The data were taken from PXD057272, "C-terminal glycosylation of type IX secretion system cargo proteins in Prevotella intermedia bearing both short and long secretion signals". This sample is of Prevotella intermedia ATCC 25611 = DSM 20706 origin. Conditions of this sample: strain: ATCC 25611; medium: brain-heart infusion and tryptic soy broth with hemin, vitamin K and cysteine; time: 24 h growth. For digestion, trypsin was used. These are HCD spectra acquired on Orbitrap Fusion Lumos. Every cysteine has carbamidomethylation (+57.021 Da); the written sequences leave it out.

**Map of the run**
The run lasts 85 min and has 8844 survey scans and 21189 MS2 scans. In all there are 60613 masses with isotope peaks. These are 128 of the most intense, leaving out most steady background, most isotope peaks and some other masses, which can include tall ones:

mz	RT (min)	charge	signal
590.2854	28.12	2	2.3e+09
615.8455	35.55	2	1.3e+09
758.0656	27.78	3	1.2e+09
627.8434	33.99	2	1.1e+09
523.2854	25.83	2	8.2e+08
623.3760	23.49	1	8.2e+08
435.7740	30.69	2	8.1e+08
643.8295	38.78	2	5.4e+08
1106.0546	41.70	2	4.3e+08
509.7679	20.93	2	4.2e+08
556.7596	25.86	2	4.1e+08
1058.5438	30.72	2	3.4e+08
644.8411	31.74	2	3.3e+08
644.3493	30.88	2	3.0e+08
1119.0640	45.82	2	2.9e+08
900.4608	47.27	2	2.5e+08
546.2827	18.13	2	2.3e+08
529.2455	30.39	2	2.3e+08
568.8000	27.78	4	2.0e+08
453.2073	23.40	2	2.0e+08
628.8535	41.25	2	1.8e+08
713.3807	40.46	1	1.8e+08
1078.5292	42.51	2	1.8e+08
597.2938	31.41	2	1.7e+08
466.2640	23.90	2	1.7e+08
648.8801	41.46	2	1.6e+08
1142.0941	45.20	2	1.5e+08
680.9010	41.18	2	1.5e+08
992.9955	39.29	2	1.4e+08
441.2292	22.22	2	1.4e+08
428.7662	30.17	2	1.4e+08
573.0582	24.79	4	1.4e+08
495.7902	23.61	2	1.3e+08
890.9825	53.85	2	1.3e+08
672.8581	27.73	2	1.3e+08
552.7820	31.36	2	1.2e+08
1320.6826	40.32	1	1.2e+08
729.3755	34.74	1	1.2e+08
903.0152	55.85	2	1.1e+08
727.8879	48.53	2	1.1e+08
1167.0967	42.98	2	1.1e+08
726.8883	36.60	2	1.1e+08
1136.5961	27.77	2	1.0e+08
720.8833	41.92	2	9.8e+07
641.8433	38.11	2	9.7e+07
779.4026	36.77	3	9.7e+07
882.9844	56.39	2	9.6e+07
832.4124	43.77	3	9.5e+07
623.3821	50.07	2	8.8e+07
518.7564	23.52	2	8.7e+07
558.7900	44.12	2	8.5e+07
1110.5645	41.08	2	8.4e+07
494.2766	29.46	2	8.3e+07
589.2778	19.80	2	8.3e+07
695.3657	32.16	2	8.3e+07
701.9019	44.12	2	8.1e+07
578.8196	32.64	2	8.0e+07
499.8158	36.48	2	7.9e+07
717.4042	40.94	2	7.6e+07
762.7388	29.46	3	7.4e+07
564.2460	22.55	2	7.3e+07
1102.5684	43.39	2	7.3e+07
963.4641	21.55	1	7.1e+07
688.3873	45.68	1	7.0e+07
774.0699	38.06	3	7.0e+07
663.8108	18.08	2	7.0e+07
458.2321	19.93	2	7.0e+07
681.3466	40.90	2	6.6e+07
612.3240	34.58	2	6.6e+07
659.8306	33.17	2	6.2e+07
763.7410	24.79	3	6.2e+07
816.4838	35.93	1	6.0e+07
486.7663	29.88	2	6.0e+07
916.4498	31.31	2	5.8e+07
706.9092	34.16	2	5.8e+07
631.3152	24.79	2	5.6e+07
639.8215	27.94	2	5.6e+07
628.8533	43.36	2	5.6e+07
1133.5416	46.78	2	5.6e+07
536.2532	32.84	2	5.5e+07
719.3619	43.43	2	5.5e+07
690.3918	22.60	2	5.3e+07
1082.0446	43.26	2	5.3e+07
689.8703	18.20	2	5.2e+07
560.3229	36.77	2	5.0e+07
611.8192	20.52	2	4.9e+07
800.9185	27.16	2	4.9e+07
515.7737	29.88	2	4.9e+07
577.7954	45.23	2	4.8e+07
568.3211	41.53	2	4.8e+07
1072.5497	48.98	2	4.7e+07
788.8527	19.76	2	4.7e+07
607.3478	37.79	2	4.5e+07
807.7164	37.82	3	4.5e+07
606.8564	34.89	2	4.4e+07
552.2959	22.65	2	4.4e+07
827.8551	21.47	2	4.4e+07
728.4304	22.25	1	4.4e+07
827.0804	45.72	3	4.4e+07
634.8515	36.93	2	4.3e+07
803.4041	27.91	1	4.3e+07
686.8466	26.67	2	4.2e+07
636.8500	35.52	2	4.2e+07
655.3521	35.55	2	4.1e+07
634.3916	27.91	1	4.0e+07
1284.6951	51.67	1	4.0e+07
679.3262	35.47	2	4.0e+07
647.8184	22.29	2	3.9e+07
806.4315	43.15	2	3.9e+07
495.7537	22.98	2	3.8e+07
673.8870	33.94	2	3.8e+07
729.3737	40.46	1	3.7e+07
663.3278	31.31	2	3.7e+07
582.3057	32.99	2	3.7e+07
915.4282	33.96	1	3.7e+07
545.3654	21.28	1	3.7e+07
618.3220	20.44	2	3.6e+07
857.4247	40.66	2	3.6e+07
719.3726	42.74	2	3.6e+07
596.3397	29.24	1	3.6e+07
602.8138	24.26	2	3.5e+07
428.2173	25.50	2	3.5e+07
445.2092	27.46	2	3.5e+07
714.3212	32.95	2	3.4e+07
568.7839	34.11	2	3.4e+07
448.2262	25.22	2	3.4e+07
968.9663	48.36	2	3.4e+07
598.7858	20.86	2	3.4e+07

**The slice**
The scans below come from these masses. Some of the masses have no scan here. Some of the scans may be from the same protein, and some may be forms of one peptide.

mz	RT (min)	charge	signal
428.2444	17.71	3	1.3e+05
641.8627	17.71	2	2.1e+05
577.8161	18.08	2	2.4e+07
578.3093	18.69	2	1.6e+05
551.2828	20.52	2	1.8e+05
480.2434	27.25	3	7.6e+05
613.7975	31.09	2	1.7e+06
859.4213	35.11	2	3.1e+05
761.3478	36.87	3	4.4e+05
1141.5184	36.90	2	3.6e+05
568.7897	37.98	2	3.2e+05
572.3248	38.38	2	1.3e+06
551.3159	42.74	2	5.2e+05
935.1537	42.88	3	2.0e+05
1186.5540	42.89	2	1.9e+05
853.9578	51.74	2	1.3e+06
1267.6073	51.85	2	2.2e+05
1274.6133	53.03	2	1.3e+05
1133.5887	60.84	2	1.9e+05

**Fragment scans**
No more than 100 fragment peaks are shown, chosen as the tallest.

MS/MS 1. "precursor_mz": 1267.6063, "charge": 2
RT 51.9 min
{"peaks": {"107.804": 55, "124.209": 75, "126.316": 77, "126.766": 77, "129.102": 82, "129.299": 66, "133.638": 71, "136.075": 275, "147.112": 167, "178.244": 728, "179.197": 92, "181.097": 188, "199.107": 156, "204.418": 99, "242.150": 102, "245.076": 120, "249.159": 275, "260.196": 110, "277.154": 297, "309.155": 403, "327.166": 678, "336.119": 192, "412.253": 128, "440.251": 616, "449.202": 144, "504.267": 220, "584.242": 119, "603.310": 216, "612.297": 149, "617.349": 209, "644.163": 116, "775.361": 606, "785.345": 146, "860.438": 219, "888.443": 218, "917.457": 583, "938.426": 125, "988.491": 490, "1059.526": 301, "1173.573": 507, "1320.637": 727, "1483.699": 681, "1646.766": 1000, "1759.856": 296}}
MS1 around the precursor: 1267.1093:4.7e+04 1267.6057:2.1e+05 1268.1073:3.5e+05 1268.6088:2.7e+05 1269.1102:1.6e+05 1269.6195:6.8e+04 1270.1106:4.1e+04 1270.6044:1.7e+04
What each peak is:
* 147.112 = y(1) +K
* 260.196 = y(2) +I
* 504.267 = y(4) +DE
* 617.349 = y(5) +I
* 860.438 = y(7) +NE
* 917.457 = y(8) +G
* 988.491 = y(9) +A
* 1059.526 = y(10) +A
* 1173.573 = y(11) +N
* 1320.637 = y(12) +F
* 1483.699 = y(13) +Y
* 1646.766 = y(14) +Y
* 1759.856 = y(15) +I
* 277.154 = b(2) +IY
* 449.202 = b(4) +GD
* 775.361 = b(7) +PTQ
* 888.443 = b(8) +I
* 129.102 = y(1)-H2O
* 249.159 = a(2)
* 181.097 = internal-PT-H2O
* 199.107 = internal-PT
* 242.150 = internal-QI
* 245.076 = internal-DE
* 309.155 = internal-PTQ-H2O
* 327.166 = internal-PTQ
* 336.119 = internal-YGD
* 440.251 = internal-PTQI
* 603.310 = internal-PTQIY
* 136.075 = imm. Y
Best candidate: IYGDPTQIYYFNAAGNEIDEIK 0.99

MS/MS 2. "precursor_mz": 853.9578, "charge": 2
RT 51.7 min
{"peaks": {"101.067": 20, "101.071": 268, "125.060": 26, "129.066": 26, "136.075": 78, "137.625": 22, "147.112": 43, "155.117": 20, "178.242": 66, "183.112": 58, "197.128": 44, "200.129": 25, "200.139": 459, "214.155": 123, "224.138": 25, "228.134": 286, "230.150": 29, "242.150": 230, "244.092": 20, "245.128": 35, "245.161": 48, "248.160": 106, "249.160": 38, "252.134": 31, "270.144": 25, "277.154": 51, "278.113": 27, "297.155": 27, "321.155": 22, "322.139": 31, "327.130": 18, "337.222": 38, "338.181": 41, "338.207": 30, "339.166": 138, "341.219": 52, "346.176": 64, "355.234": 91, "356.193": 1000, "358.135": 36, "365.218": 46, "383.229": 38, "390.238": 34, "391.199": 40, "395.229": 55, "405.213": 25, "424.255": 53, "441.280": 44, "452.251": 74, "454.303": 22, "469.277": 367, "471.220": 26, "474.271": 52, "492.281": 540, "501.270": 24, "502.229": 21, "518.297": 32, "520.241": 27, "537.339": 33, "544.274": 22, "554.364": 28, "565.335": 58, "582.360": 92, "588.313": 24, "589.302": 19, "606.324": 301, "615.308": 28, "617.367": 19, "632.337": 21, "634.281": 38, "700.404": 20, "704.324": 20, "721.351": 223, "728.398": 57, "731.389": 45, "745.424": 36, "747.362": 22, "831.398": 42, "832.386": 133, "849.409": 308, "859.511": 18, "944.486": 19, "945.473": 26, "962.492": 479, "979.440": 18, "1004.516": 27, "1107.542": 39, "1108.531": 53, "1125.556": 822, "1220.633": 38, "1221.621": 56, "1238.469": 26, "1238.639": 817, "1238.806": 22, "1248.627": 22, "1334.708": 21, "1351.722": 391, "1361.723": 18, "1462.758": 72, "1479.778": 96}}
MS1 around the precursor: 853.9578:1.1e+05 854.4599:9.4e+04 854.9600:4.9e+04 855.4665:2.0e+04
What each peak is:
* 147.112 = y(1) +K
* 248.160 = y(2) +T
* 395.229 = y(3) +F
* 492.281 = y(4) +P
* 606.324 = y(5) +N
* 721.351 = y(6) +D
* 849.409 = y(7) +Q
* 962.492 = y(8) +L
* 1125.556 = y(9) +Y
* 1238.639 = y(10) +L
* 1351.722 = y(11) +I
* 1479.778 = y(12) +Q
* 228.134 = b(2) +NL
* 356.193 = b(3) +Q
* 469.277 = b(4) +I
* 582.360 = b(5) +L
* 745.424 = b(6) +Y
* 230.150 = y(2)-H2O
* 474.271 = y(4)-H2O
* 588.313 = y(5)-H2O
* 589.302 = y(5)-NH3
* 704.324 = y(6)-NH3
* 831.398 = y(7)-H2O
* 832.386 = y(7)-NH3
* 944.486 = y(8)-H2O
* 945.473 = y(8)-NH3
* 1107.542 = y(9)-H2O
* 1108.531 = y(9)-NH3
* 1220.633 = y(10)-H2O
* 1221.621 = y(10)-NH3
* 1334.708 = y(11)-NH3
* 1462.758 = y(12)-NH3
* 731.389 = y(12)-H2O²⁺
* 338.181 = b(3)-H2O
* 339.166 = b(3)-NH3
* 452.251 = b(4)-NH3
* 565.335 = b(5)-NH3
* 728.398 = b(6)-NH3
* 200.139 = a(2)
* 441.280 = a(4)
* 554.364 = a(5)
* 214.155 = internal-LQ-CO
* 242.150 = internal-LQ
* 244.092 = internal-QD
* 245.128 = internal-PF
* 249.160 = internal-LY-CO
* 277.154 = internal-LY
* 327.130 = internal-DNP
* 346.176 = internal-PFT
* 355.234 = internal-LQI
* 358.135 = internal-QDN
* 390.238 = internal-ILY
* 405.213 = internal-YLQ
* 471.220 = internal-LQDN
* 518.297 = internal-QILY
* 520.241 = internal-YLQD
* 101.071 = imm. Q
* 136.075 = imm. Y
Best candidate: NLQILYLQDNPFTK 0.99

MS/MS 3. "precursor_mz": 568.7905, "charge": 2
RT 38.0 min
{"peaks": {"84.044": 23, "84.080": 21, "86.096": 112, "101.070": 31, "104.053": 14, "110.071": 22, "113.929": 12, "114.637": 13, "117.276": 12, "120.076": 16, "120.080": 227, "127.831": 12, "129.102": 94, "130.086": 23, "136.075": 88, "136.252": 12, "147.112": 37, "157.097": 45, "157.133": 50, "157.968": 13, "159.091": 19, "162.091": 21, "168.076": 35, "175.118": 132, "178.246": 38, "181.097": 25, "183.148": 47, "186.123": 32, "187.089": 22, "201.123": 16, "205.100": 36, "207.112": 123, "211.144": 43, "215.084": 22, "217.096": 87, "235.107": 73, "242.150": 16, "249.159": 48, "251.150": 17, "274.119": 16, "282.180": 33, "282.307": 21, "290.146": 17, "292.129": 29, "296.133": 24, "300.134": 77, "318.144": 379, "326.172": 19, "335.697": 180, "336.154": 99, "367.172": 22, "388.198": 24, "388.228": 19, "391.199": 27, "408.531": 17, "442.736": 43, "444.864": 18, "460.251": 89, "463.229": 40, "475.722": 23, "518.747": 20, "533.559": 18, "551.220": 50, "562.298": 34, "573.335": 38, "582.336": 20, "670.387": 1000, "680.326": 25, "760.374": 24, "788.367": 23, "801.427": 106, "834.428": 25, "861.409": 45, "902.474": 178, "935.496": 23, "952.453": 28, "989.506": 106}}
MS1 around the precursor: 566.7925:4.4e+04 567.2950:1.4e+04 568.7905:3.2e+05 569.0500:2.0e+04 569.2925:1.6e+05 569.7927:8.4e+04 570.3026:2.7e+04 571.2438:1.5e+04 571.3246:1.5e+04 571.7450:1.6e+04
What each peak is:
* 175.118 = y(1) +R
* 290.146 = y(2) +D
* 460.251 = y(4) +AV
* 573.335 = y(5) +I
* 670.387 = y(6) +P
* 335.697 = y(6)²⁺
* 801.427 = y(7) +M
* 902.474 = y(8) +T
* 989.506 = y(9) +S
* 235.107 = b(2) +FS
* 336.154 = b(3) +T
* 442.736 = y(8)-H2O²⁺
* 217.096 = b(2)-H2O
* 318.144 = b(3)-H2O
* 207.112 = a(2)
* 183.148 = internal-PI-CO
* 211.144 = internal-PI
* 282.180 = internal-PIA
* 86.096 = imm. L/I
* 104.053 = imm. M
* 120.080 = imm. F
Best candidate: FSTMPIAVDR 0.99

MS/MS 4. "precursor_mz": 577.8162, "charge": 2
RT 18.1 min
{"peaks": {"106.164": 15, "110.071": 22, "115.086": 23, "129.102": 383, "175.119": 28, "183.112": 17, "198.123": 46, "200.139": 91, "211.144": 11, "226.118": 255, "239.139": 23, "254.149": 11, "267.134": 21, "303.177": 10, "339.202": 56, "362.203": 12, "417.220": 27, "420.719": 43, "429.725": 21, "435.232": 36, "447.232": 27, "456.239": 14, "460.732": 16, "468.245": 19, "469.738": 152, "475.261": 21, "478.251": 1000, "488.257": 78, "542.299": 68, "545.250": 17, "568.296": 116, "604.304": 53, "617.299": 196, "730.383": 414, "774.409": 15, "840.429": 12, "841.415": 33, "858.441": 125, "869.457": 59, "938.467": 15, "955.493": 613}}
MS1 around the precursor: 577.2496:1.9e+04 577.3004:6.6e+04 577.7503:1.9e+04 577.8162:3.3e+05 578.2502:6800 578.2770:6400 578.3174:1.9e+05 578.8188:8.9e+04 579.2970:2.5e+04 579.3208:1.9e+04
What each peak is:
* 175.119 = y(1) +R
* 303.177 = y(2) +Q
* 417.220 = y(3) +N
* 488.257 = y(4) +A
* 617.299 = y(5) +E
* 730.383 = y(6) +I
* 858.441 = y(7) +Q
* 429.725 = y(7)²⁺
* 955.493 = y(8) +P
* 478.251 = y(8)²⁺
* 542.299 = y(9)²⁺ +K
* 200.139 = b(2) +AK
* 840.429 = y(7)-H2O
* 841.415 = y(7)-NH3
* 420.719 = y(7)-H2O²⁺
* 938.467 = y(8)-NH3
* 469.738 = y(8)-NH3²⁺
* 183.112 = b(2)-NH3
* 198.123 = internal-PQ-CO
* 226.118 = internal-PQ
* 339.202 = internal-PQI
* 468.245 = internal-PQIE
Best candidate: AKPQIEANQR 0.99

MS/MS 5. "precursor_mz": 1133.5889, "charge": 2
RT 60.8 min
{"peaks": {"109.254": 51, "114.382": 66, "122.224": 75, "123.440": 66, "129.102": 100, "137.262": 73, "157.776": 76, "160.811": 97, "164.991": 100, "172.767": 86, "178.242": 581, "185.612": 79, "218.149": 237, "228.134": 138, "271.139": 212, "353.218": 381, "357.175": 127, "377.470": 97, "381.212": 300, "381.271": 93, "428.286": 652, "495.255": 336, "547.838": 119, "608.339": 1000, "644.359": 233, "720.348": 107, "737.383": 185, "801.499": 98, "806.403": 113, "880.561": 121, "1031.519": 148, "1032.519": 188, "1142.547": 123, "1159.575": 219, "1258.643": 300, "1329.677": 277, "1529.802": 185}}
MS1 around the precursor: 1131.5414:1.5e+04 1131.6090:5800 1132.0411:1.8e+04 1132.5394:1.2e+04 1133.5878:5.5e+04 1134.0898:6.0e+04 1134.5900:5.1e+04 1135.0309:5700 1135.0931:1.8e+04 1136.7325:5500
What each peak is:
* 218.149 = y(2) +AK
* 428.286 = y(4) +PL
* 644.359 = y(6) +SE
* 1031.519 = y(9) +NCI
* 1159.575 = y(10) +Q
* 1258.643 = y(11) +V
* 1329.677 = y(12) +A
* 1529.802 = y(14) +SL
* 381.212 = b(4)
* 495.255 = b(5) +N
* 608.339 = b(6) +L
* 737.383 = b(7) +E
* 129.102 = y(1)-H2O
* 1142.547 = y(10)-NH3
* 720.348 = b(7)-NH3
* 806.403 = b(8)-H2O
* 353.218 = a(4)
* 228.134 = internal-NL
* 271.139 = internal-GVN
* 357.175 = internal-NLE
* 1032.519 = y(9) iso1
Best candidate: [-18.0106]-EIGVNLESLAVQNCISEPLAK 0.70

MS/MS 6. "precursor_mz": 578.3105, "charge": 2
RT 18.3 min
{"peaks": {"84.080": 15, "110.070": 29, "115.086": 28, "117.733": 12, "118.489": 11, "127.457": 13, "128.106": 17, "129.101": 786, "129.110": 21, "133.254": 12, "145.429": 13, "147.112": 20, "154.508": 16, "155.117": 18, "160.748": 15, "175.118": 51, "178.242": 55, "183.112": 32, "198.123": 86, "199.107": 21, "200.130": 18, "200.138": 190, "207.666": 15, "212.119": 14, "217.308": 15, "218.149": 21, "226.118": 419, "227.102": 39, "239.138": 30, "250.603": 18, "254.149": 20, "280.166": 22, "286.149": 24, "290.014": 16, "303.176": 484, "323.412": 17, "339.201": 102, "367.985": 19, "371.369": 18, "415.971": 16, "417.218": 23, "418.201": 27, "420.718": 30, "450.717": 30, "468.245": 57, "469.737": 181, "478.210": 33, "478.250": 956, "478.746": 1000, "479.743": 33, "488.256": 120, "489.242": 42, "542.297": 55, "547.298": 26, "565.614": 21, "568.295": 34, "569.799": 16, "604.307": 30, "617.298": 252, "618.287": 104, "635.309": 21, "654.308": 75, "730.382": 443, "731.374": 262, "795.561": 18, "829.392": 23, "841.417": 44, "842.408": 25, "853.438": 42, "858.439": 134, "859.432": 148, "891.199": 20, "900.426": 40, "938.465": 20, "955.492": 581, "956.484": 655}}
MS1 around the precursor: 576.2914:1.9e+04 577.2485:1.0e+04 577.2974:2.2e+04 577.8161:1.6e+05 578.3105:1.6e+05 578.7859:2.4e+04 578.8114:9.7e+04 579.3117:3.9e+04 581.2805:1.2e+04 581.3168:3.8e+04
What each peak is:
* 175.118 = y(1) +R
* 303.176 = y(2) +Q
* 417.218 = y(3) +N
* 488.256 = y(4) +A
* 617.298 = y(5) +E
* 730.382 = y(6) +I
* 956.484 = y(8) +PQ[+0.9840]
* 478.746 = y(8)²⁺
* 200.138 = b(2) +AK
* 853.438 = b(8)
* 286.149 = y(2)-NH3
* 841.417 = y(7)-H2O
* 938.465 = y(8)-H2O
* 469.737 = y(8)-H2O²⁺
* 183.112 = b(2)-NH3
* 280.166 = b(3)-NH3
* 569.799 = parent-NH3²⁺
* 199.107 = internal-PQ[+0.9840]-CO
* 227.102 = internal-PQ[+0.9840]
* 654.308 = internal-PQ[+0.9840]IEAN
* 84.080 = imm. K-NH3
Best candidate: AKPQ[+0.9840]IEANQR 0.40; alternatively AKPQIEANQR as its M+1 isotope 0.30; alternatively AKPQIEAN[+0.9840]QR 0.20

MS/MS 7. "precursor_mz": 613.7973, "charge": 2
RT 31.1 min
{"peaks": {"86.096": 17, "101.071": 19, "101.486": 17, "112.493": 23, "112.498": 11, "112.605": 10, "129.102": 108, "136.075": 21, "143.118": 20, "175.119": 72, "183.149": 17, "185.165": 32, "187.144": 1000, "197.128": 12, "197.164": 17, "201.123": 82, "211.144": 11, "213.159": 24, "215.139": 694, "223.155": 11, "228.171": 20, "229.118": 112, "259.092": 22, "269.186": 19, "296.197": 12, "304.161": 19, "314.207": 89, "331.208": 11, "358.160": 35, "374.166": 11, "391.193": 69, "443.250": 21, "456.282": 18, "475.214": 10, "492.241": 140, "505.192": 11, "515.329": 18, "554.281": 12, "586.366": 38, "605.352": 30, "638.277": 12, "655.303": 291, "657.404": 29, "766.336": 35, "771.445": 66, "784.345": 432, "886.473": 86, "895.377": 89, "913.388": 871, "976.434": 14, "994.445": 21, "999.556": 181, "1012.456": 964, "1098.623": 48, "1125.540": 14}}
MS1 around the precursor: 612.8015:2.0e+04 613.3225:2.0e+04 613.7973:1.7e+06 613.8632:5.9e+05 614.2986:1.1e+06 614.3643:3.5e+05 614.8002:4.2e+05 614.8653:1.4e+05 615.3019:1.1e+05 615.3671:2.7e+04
What each peak is:
* 175.119 = y(1) +R
* 304.161 = y(2) +E
* 391.193 = y(3) +S
* 492.241 = y(4) +T
* 655.303 = y(5) +Y
* 784.345 = y(6) +E
* 913.388 = y(7) +E
* 1012.456 = y(8) +V
* 1125.540 = y(9) +L
* 215.139 = b(2) +TL
* 314.207 = b(3) +V
* 443.250 = b(4) +E
* 374.166 = y(3)-NH3
* 475.214 = y(4)-NH3
* 638.277 = y(5)-NH3
* 766.336 = y(6)-H2O
* 895.377 = y(7)-H2O
* 994.445 = y(8)-H2O
* 197.128 = b(2)-H2O
* 296.197 = b(3)-H2O
* 554.281 = b(5)-H2O
* 187.144 = a(2)
* 185.165 = internal-LV-CO
* 201.123 = internal-VE-CO
* 213.159 = internal-LV
* 229.118 = internal-VE
* 259.092 = internal-EE
* 358.160 = internal-VEE
* 86.096 = imm. L/I
* 136.075 = imm. Y
Best candidate: TLVEEYTSER 0.99
Probably co-isolated: KVLDNAAAIVGR/2 at m/z 613.86, with b(2) 228.171, y(3) 331.208, b(4) 456.282, y(5) 515.329, y(6) 586.366, y(7) 657.404, y(8) 771.445, y(9) 886.473, y(10) 999.556, y(11) 1098.623

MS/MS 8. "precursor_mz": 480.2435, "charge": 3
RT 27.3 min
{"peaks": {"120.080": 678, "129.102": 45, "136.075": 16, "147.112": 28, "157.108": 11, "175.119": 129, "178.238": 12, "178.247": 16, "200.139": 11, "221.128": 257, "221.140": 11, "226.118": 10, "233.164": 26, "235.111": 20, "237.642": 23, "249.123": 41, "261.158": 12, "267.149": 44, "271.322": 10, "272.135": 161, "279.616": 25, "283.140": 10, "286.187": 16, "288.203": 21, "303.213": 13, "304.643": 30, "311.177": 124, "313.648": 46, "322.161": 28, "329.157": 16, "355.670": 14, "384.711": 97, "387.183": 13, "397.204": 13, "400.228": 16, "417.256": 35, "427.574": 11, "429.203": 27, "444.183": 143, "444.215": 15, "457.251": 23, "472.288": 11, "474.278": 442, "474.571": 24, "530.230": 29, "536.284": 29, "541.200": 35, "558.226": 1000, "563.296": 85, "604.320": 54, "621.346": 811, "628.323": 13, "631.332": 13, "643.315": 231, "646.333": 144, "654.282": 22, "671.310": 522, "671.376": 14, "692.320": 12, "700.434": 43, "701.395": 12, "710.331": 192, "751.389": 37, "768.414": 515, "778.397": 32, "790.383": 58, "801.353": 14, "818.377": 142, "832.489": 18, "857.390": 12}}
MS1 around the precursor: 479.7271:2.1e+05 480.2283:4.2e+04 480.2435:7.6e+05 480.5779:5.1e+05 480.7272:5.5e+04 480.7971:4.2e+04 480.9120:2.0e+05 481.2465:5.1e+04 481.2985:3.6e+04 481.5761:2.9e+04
What each peak is:
* 175.119 = y(1) +R
* 303.213 = y(2) +K
* 417.256 = y(3) +N
* 474.278 = y(4) +G
* 237.642 = y(4)²⁺
* 621.346 = y(5) +F
* 311.177 = y(5)²⁺
* 768.414 = y(6) +F
* 384.711 = y(6)²⁺
* 272.135 = b(2) +RD
* 329.157 = b(3) +G
* 444.183 = b(4) +D
* 558.226 = b(5) +N
* 279.616 = b(5)²⁺
* 671.310 = b(6) +I
* 818.377 = b(7) +F
* 157.108 = y(1)-H2O
* 286.187 = y(2)-NH3
* 400.228 = y(3)-NH3
* 457.251 = y(4)-NH3
* 604.320 = y(5)-NH3
* 751.389 = y(6)-NH3
* 541.200 = b(5)-NH3
* 654.282 = b(6)-NH3
* 801.353 = b(7)-NH3
* 530.230 = a(5)
* 643.315 = a(6)
* 790.383 = a(7)
* 474.571 = parent-NH3³⁺
* 233.164 = internal-IF-CO
* 261.158 = internal-IF
* 120.080 = imm. F
Best candidate: RDGDNIFFGNKR 0.99

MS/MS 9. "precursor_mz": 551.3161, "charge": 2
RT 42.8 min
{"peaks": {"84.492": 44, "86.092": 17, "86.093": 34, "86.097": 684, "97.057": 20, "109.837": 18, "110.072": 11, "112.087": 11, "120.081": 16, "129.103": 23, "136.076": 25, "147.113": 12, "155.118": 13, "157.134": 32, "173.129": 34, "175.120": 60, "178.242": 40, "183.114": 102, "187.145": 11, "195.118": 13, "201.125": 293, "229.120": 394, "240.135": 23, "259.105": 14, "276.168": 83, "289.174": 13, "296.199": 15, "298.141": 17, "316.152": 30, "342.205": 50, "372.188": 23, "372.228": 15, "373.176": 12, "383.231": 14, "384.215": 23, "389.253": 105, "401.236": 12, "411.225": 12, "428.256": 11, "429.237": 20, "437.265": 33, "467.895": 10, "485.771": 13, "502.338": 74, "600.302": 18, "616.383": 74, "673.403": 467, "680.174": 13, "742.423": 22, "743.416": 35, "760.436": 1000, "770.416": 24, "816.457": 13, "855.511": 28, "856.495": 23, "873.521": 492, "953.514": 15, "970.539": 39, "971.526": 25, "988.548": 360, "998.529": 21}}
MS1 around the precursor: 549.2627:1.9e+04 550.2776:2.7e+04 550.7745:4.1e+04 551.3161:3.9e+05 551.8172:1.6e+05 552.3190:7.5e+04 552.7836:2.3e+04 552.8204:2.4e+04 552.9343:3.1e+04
What each peak is:
* 175.120 = y(1) +R
* 276.168 = y(2) +T
* 389.253 = y(3) +L
* 502.338 = y(4) +L
* 616.383 = y(5) +N
* 673.403 = y(6) +G
* 760.436 = y(7) +S
* 873.521 = y(8) +L
* 437.265 = y(8)²⁺
* 988.548 = y(9) +D
* 229.120 = b(2) +LD
* 342.205 = b(3) +L
* 429.237 = b(4) +S
* 600.302 = b(6) +GN
* 372.228 = y(3)-NH3
* 742.423 = y(7)-H2O
* 743.416 = y(7)-NH3
* 855.511 = y(8)-H2O
* 856.495 = y(8)-NH3
* 428.256 = y(8)-H2O²⁺
* 970.539 = y(9)-H2O
* 971.526 = y(9)-NH3
* 485.771 = y(9)-H2O²⁺
* 411.225 = b(4)-H2O
* 201.125 = a(2)
* 259.105 = internal-SGN
* 298.141 = internal-DLS-H2O
* 316.152 = internal-DLS
* 372.188 = internal-LSGN
* 373.176 = internal-DLSG
* 86.097 = imm. L/I
* 112.087 = imm. R-NH3
Best candidate: LDLSGNLLTR 0.99

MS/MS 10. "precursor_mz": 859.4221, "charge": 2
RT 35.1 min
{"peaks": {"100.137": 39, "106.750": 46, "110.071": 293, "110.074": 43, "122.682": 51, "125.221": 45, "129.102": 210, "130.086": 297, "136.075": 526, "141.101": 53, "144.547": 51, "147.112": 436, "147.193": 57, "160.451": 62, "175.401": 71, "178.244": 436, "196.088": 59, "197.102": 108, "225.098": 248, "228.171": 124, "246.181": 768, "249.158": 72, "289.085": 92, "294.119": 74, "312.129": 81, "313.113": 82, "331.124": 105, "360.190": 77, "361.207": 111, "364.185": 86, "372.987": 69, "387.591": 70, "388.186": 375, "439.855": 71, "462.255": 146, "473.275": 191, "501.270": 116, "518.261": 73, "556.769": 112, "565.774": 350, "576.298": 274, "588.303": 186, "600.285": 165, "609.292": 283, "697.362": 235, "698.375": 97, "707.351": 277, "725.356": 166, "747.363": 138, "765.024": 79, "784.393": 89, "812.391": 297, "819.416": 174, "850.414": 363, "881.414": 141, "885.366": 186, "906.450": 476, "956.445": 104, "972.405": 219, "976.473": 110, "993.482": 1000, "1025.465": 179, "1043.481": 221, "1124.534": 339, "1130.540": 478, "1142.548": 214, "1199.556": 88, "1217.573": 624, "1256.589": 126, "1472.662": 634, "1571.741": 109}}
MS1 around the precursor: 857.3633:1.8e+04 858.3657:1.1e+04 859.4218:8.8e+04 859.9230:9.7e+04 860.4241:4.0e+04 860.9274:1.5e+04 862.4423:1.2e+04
What each peak is:
* 147.112 = y(1) +K
* 246.181 = y(2) +V
* 361.207 = y(3) +D
* 462.255 = y(4) +T
* 576.298 = y(5) +N
* 819.416 = y(8) +GSV
* 906.450 = y(9) +S
* 993.482 = y(10) +S
* 1130.540 = y(11) +H
* 565.774 = y(11)²⁺
* 1217.573 = y(12) +S
* 609.292 = y(12)²⁺
* 747.363 = y(14)²⁺ +YI
* 388.186 = b(3) +[-18.0106]-ELY
* 501.270 = b(4) +I
* 588.303 = b(5) +S
* 725.356 = b(6) +H
* 812.391 = b(7) +S
* 956.445 = b(9) +SG
* 1043.481 = b(10) +S
* 1142.548 = b(11) +V
* 1256.589 = b(12) +N
* 1472.662 = b(14) +TD
* 1571.741 = b(15) +V
* 129.102 = y(1)-H2O
* 130.086 = y(1)-NH3
* 228.171 = y(2)-H2O
* 556.769 = y(11)-H2O²⁺
* 1199.556 = y(12)-H2O
* 600.285 = y(12)-H2O²⁺
* 707.351 = b(6)-H2O
* 881.414 = b(8)-H2O
* 1025.465 = b(10)-H2O
* 1124.534 = b(11)-H2O
* 360.190 = a(3)
* 473.275 = a(4)
* 697.362 = a(6)
* 784.393 = a(7)
* 850.414 = parent-H2O²⁺
* 197.102 = internal-SH-CO
* 225.098 = internal-SH
* 294.119 = internal-SHS-H2O
* 312.129 = internal-SHS
* 313.113 = internal-NTD-H2O
* 331.124 = internal-NTD
* 364.185 = internal-YIS
* 110.071 = imm. H
* 136.075 = imm. Y
Best candidate: [-18.0106]-ELYISHSSGSVNTDVK 0.70

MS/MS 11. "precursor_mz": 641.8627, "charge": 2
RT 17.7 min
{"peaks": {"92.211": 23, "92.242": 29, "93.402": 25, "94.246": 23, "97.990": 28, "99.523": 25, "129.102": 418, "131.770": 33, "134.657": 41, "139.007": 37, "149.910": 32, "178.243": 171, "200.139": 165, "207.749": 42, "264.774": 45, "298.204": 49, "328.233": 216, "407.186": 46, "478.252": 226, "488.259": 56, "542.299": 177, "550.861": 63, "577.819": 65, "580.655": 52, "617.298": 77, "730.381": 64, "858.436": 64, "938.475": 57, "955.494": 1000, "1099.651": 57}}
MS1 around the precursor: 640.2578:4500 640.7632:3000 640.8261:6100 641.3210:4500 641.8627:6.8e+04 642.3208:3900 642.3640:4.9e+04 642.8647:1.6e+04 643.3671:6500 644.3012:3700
Compared with scan 4, this peptide measures about 128.09 Da heavier. Recurring here: that scan's y(4), y(5), y(6), y(7), y(8), y(8)²⁺ and y(9)²⁺. Moved by the same mass: scan 4's b(2) to 328.233 (b(3) here).
What each peak is:
* 488.259 = y(4)
* 617.298 = y(5) +E
* 730.381 = y(6) +I
* 858.436 = y(7) +Q
* 955.494 = y(8) +P
* 478.252 = y(8)²⁺
* 542.299 = y(9)²⁺ +K
* 577.819 = y(10)²⁺ +A
* 200.139 = b(2) +KA
* 328.233 = b(3) +K
* 938.475 = y(8)-NH3
Best candidate: KAKPQIEANQR 0.99

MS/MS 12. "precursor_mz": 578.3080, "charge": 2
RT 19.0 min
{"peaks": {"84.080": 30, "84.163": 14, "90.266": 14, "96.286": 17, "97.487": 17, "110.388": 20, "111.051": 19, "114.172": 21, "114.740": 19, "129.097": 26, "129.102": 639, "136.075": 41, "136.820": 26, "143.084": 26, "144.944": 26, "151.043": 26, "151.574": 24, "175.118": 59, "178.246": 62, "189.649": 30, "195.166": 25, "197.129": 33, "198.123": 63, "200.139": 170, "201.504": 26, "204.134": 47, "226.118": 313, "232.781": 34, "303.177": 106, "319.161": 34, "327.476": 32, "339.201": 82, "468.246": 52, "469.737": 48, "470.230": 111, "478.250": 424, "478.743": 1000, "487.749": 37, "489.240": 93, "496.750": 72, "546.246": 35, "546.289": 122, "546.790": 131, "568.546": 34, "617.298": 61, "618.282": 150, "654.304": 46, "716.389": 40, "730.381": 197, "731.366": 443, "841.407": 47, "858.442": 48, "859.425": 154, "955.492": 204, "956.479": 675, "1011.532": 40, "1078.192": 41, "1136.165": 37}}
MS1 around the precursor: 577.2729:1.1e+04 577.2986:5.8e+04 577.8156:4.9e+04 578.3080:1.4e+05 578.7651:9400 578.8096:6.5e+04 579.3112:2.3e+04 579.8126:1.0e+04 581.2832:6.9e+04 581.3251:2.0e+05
Relative to scan 4, the neutral mass is about 0.98 Da heavier. Recurring here: that scan's b(2), y(1) and y(2). Shifted by that mass: scan 4's y(4) to 489.240, y(5) to 618.282, y(6) to 731.366, y(7) to 859.425, y(8) to 956.479.
What each peak is:
* 175.118 = y(1) +R
* 303.177 = y(2) +Q
* 489.240 = y(4) +AN[+0.9840]
* 618.282 = y(5) +E
* 731.366 = y(6) +I
* 859.425 = y(7) +Q
* 956.479 = y(8) +P
* 478.743 = y(8)²⁺
* 200.139 = b(2) +AK
* 841.407 = y(7)-H2O
* 469.737 = y(8)-H2O²⁺
* 470.230 = y(8)-NH3²⁺
* 198.123 = internal-PQ-CO
* 226.118 = internal-PQ
* 339.201 = internal-PQI
* 468.246 = internal-PQIE
* 654.304 = internal-PQIEAN[+0.9840]
* 84.080 = imm. K-NH3
Best candidate: AKPQIEAN[+0.9840]QR 0.65; alternatively AKPQIEANQ[+0.9840]R 0.15

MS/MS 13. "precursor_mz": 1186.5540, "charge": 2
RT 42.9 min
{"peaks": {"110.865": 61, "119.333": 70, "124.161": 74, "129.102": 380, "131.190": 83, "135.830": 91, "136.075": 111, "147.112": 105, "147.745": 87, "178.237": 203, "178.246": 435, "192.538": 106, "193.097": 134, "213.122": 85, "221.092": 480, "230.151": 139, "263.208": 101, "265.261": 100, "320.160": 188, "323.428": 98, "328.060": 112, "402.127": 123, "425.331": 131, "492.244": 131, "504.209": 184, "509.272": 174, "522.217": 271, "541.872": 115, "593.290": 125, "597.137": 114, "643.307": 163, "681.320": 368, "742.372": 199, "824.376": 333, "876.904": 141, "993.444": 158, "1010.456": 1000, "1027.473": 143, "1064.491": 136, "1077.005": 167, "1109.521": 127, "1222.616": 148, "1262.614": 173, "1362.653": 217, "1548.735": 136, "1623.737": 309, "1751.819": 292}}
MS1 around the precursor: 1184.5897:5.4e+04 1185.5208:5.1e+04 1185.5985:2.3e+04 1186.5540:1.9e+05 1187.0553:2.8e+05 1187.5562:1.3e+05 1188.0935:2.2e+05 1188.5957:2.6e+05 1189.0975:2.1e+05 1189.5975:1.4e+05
What each peak is:
* 147.112 = y(1) +K
* 509.272 = y(4) +NFT
* 681.320 = y(6) +GD
* 824.376 = y(7) +E[+14.0157]
* 1010.456 = y(8) +W
* 1109.521 = y(9) +V
* 1222.616 = y(10) +L
* 1623.737 = y(14)
* 1751.819 = y(15) +K
* 221.092 = b(2) +GY
* 320.160 = b(3) +V
* 522.217 = b(5) +SD
* 1362.653 = b(13)
* 1548.735 = b(14) +W
* 129.102 = y(1)-H2O
* 230.151 = y(2)-H2O
* 492.244 = y(4)-NH3
* 504.209 = b(5)-H2O
* 193.097 = a(2)
* 402.127 = internal-GDND
* 136.075 = imm. Y
Best candidate: GYVSDVKGDNDLVWE[+14.0157]GDNFTK 0.90

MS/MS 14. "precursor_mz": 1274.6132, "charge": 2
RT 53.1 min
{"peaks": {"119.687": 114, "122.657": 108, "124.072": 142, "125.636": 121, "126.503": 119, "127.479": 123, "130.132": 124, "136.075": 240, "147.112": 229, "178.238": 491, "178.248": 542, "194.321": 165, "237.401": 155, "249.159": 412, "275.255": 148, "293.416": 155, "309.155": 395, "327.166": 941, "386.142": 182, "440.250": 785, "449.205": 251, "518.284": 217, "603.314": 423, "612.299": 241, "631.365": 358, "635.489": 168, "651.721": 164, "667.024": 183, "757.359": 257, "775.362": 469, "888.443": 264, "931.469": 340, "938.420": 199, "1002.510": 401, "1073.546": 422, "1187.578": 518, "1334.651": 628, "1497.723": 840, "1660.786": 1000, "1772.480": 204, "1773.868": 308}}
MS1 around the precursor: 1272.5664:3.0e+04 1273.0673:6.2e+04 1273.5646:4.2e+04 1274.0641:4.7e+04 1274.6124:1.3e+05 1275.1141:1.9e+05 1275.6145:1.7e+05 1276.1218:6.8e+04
What each peak is: -
Best candidate: unassigned

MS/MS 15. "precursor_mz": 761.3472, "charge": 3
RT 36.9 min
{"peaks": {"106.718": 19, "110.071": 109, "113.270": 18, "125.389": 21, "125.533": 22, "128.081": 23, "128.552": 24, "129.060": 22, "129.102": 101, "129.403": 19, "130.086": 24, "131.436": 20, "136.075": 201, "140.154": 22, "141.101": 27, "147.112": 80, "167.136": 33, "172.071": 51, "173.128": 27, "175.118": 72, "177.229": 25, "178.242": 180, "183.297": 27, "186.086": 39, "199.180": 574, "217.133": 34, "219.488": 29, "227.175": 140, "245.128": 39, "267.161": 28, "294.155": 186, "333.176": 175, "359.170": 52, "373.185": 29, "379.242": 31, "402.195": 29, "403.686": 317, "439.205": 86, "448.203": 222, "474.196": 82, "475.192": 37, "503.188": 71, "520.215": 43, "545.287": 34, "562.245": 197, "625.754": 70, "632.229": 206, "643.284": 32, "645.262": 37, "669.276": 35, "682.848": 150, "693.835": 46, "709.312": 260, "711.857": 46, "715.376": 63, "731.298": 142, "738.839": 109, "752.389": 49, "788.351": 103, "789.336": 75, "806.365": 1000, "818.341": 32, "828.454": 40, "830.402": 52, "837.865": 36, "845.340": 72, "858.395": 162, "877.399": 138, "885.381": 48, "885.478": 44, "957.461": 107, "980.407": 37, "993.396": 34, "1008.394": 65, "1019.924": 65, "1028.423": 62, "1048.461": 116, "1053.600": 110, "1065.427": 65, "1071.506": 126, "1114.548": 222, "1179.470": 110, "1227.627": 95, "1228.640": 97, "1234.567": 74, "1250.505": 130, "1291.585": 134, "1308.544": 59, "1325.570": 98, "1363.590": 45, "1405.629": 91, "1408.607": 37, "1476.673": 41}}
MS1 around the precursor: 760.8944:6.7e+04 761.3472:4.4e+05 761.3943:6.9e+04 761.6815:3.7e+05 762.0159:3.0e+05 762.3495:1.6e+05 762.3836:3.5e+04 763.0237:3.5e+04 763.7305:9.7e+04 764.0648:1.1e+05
What each peak is:
* 147.112 = y(1) +K
* 333.176 = y(3) +GE
* 448.203 = y(4) +N[+0.9840]
* 562.245 = y(5) +N
* 709.312 = y(6) +F
* 806.365 = y(7) +P
* 403.686 = y(7)²⁺
* 877.399 = y(8) +A
* 439.205 = y(8)²⁺
* 1048.461 = y(10) +GN
* 1325.570 = y(13) +GGY
* 1028.423 = y(19)²⁺
* 227.175 = b(2) +LI
* 858.395 = b(7)
* 957.461 = b(8) +V
* 1071.506 = b(10) +GG
* 1234.567 = b(11) +Y
* 1291.585 = b(12) +G
* 1405.629 = b(13) +N
* 1476.673 = b(14) +A
* 738.839 = b(14)²⁺
* 129.102 = y(1)-H2O
* 130.086 = y(1)-NH3
* 788.351 = y(7)-H2O
* 789.336 = y(7)-NH3
* 1308.544 = y(13)-NH3
* 1019.924 = y(19)-NH3²⁺
* 199.180 = a(2)
* 830.402 = a(7)
* 172.071 = internal-GN
* 186.086 = internal-NA
* 217.133 = internal-PF-CO
* 245.128 = internal-PF
* 359.170 = internal-PFN
* 474.196 = internal-PFNN[+0.9840]
* 503.188 = internal-SDYH
* 110.071 = imm. H
* 136.075 = imm. Y
Best candidate: LISDYHEVGGYGNAPFNN[+0.9840]GEK 0.98

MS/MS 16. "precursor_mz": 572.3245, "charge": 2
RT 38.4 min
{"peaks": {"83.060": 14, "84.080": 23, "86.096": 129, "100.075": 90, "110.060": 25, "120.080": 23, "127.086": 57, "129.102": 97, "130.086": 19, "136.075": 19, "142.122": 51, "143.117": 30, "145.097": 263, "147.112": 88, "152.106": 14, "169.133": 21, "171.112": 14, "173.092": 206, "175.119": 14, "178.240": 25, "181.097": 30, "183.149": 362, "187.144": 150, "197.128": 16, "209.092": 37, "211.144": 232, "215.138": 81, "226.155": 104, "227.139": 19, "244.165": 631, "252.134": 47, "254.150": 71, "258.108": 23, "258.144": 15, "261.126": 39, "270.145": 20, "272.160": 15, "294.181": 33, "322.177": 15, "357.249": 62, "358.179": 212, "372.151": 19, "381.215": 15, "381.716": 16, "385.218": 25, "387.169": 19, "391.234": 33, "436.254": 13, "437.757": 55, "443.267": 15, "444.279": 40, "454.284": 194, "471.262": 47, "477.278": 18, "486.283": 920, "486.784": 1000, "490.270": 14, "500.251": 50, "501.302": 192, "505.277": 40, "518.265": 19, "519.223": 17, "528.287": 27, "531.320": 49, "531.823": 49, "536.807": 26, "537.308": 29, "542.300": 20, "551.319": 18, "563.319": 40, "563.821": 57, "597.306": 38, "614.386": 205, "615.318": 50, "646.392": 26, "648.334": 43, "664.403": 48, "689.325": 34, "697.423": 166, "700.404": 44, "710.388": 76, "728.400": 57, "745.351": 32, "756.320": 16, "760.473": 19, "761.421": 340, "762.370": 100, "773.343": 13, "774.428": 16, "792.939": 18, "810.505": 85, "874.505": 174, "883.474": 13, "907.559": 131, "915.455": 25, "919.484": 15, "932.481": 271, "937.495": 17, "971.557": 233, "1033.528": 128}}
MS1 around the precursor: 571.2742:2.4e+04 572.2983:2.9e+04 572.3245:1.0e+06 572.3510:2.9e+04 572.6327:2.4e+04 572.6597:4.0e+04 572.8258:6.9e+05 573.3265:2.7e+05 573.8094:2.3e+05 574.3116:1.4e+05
What each peak is:
* 147.112 = y(1) +K
* 244.165 = y(2) +P
* 357.249 = y(3) +L
* 444.279 = y(4) +S
* 501.302 = y(5) +G
* 614.386 = y(6) +I
* 761.421 = y(7) +M[+15.9949]
* 381.215 = y(7)²⁺
* 874.505 = y(8) +L
* 437.757 = y(8)²⁺
* 971.557 = y(9) +P
* 486.283 = y(9)²⁺
* 536.807 = y(10)²⁺ +T
* 173.092 = b(2) +AT
* 270.145 = b(3) +P
* 129.102 = y(1)-H2O
* 130.086 = y(1)-NH3
* 226.155 = y(2)-H2O
* 227.139 = y(2)-NH3
* 697.423 = y(7)-CH4SO
* 810.505 = y(8)-CH4SO
* 907.559 = y(9)-CH4SO
* 454.284 = y(9)-CH4SO²⁺
* 477.278 = y(9)-H2O²⁺
* 252.134 = b(3)-H2O
* 145.097 = a(2)
* 563.319 = parent-H2O²⁺
* 143.117 = internal-IG-CO
* 171.112 = internal-IG
* 183.149 = internal-PL-CO
* 211.144 = internal-PL
* 258.144 = internal-IGS
* 261.126 = internal-LM[+15.9949]
* 358.179 = internal-PLM[+15.9949]
* 471.262 = internal-PLM[+15.9949]I
* 528.287 = internal-PLM[+15.9949]IG
* 615.318 = internal-PLM[+15.9949]IGS
* 84.080 = imm. K-NH3
* 86.096 = imm. L/I
* 486.784 = y(9)²⁺ iso1
* 537.308 = y(10)²⁺ iso1
Best candidate: ATPLM[+15.9949]IGSLPK 0.99

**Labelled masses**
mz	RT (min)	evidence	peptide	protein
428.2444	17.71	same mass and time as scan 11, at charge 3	KAKPQIEANQR	Hemin-binding protein (A0AAJ3V988)
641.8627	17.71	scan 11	KAKPQIEANQR	Hemin-binding protein (A0AAJ3V988)
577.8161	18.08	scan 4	AKPQIEANQR	Hemin-binding protein (A0AAJ3V988)
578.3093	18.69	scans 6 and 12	AKPQIEAN[+0.9840]QR (site uncertain)	Hemin-binding protein (A0AAJ3V988)
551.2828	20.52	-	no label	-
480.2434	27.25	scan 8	RDGDNIFFGNKR	Uncharacterized protein (A0A2G8IAC2)
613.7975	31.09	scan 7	TLVEEYTSER	Hemin-binding protein (A0AAJ3V988)
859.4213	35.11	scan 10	[-18.0106]-ELYISHSSGSVNTDVK (uncertain)	Leucine rich repeat protein (A0A425VRC9), if the peptide is right
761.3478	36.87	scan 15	LISDYHEVGGYGNAPFNN[+0.9840]GEK	a variant or close relative of Hemin-binding protein (A0AAJ3V988)
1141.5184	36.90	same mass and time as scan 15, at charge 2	LISDYHEVGGYGNAPFNN[+0.9840]GEK	a variant or close relative of Hemin-binding protein (A0AAJ3V988)
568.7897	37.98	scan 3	FSTMPIAVDR	Leucine rich repeat protein (A0A425VRC9)
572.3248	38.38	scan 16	ATPLM[+15.9949]IGSLPK	Leucine rich repeat protein (A0A425VRC9)
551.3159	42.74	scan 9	LDLSGNLLTR	Leucine rich repeat protein (A0A425VRC9)
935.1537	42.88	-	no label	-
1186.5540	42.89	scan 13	GYVSDVKGDNDLVWE[+14.0157]GDNFTK	Hemin-binding protein (A0AAJ3V988)
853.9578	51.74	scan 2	NLQILYLQDNPFTK	Leucine rich repeat protein (A0A425VRC9)
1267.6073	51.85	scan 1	IYGDPTQIYYFNAAGNEIDEIK	Leucine rich repeat protein (A0A425VRC9)
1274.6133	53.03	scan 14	no label	-
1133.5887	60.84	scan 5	[-18.0106]-EIGVNLESLAVQNCISEPLAK (uncertain)	a variant or close relative of Hemin-binding protein (A0AAJ3V988), if the peptide is right

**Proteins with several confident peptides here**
- Scans 1, 2, 3, 9 and 16: 5 peptides of Leucine rich repeat protein (D2S45_02265, A0A425VRC9). These scans cover residues 107-128, 155-179, 586-595 and 1045-1054 of its 1236 residues. Scan 10 may belong here too.
- Scans 4, 6, 7, 11, 12, 13 and 15: 5 peptides of Hemin-binding protein (CTI16_00460, A0AAJ3V988) or of its close relatives. Scan 5 may belong here too.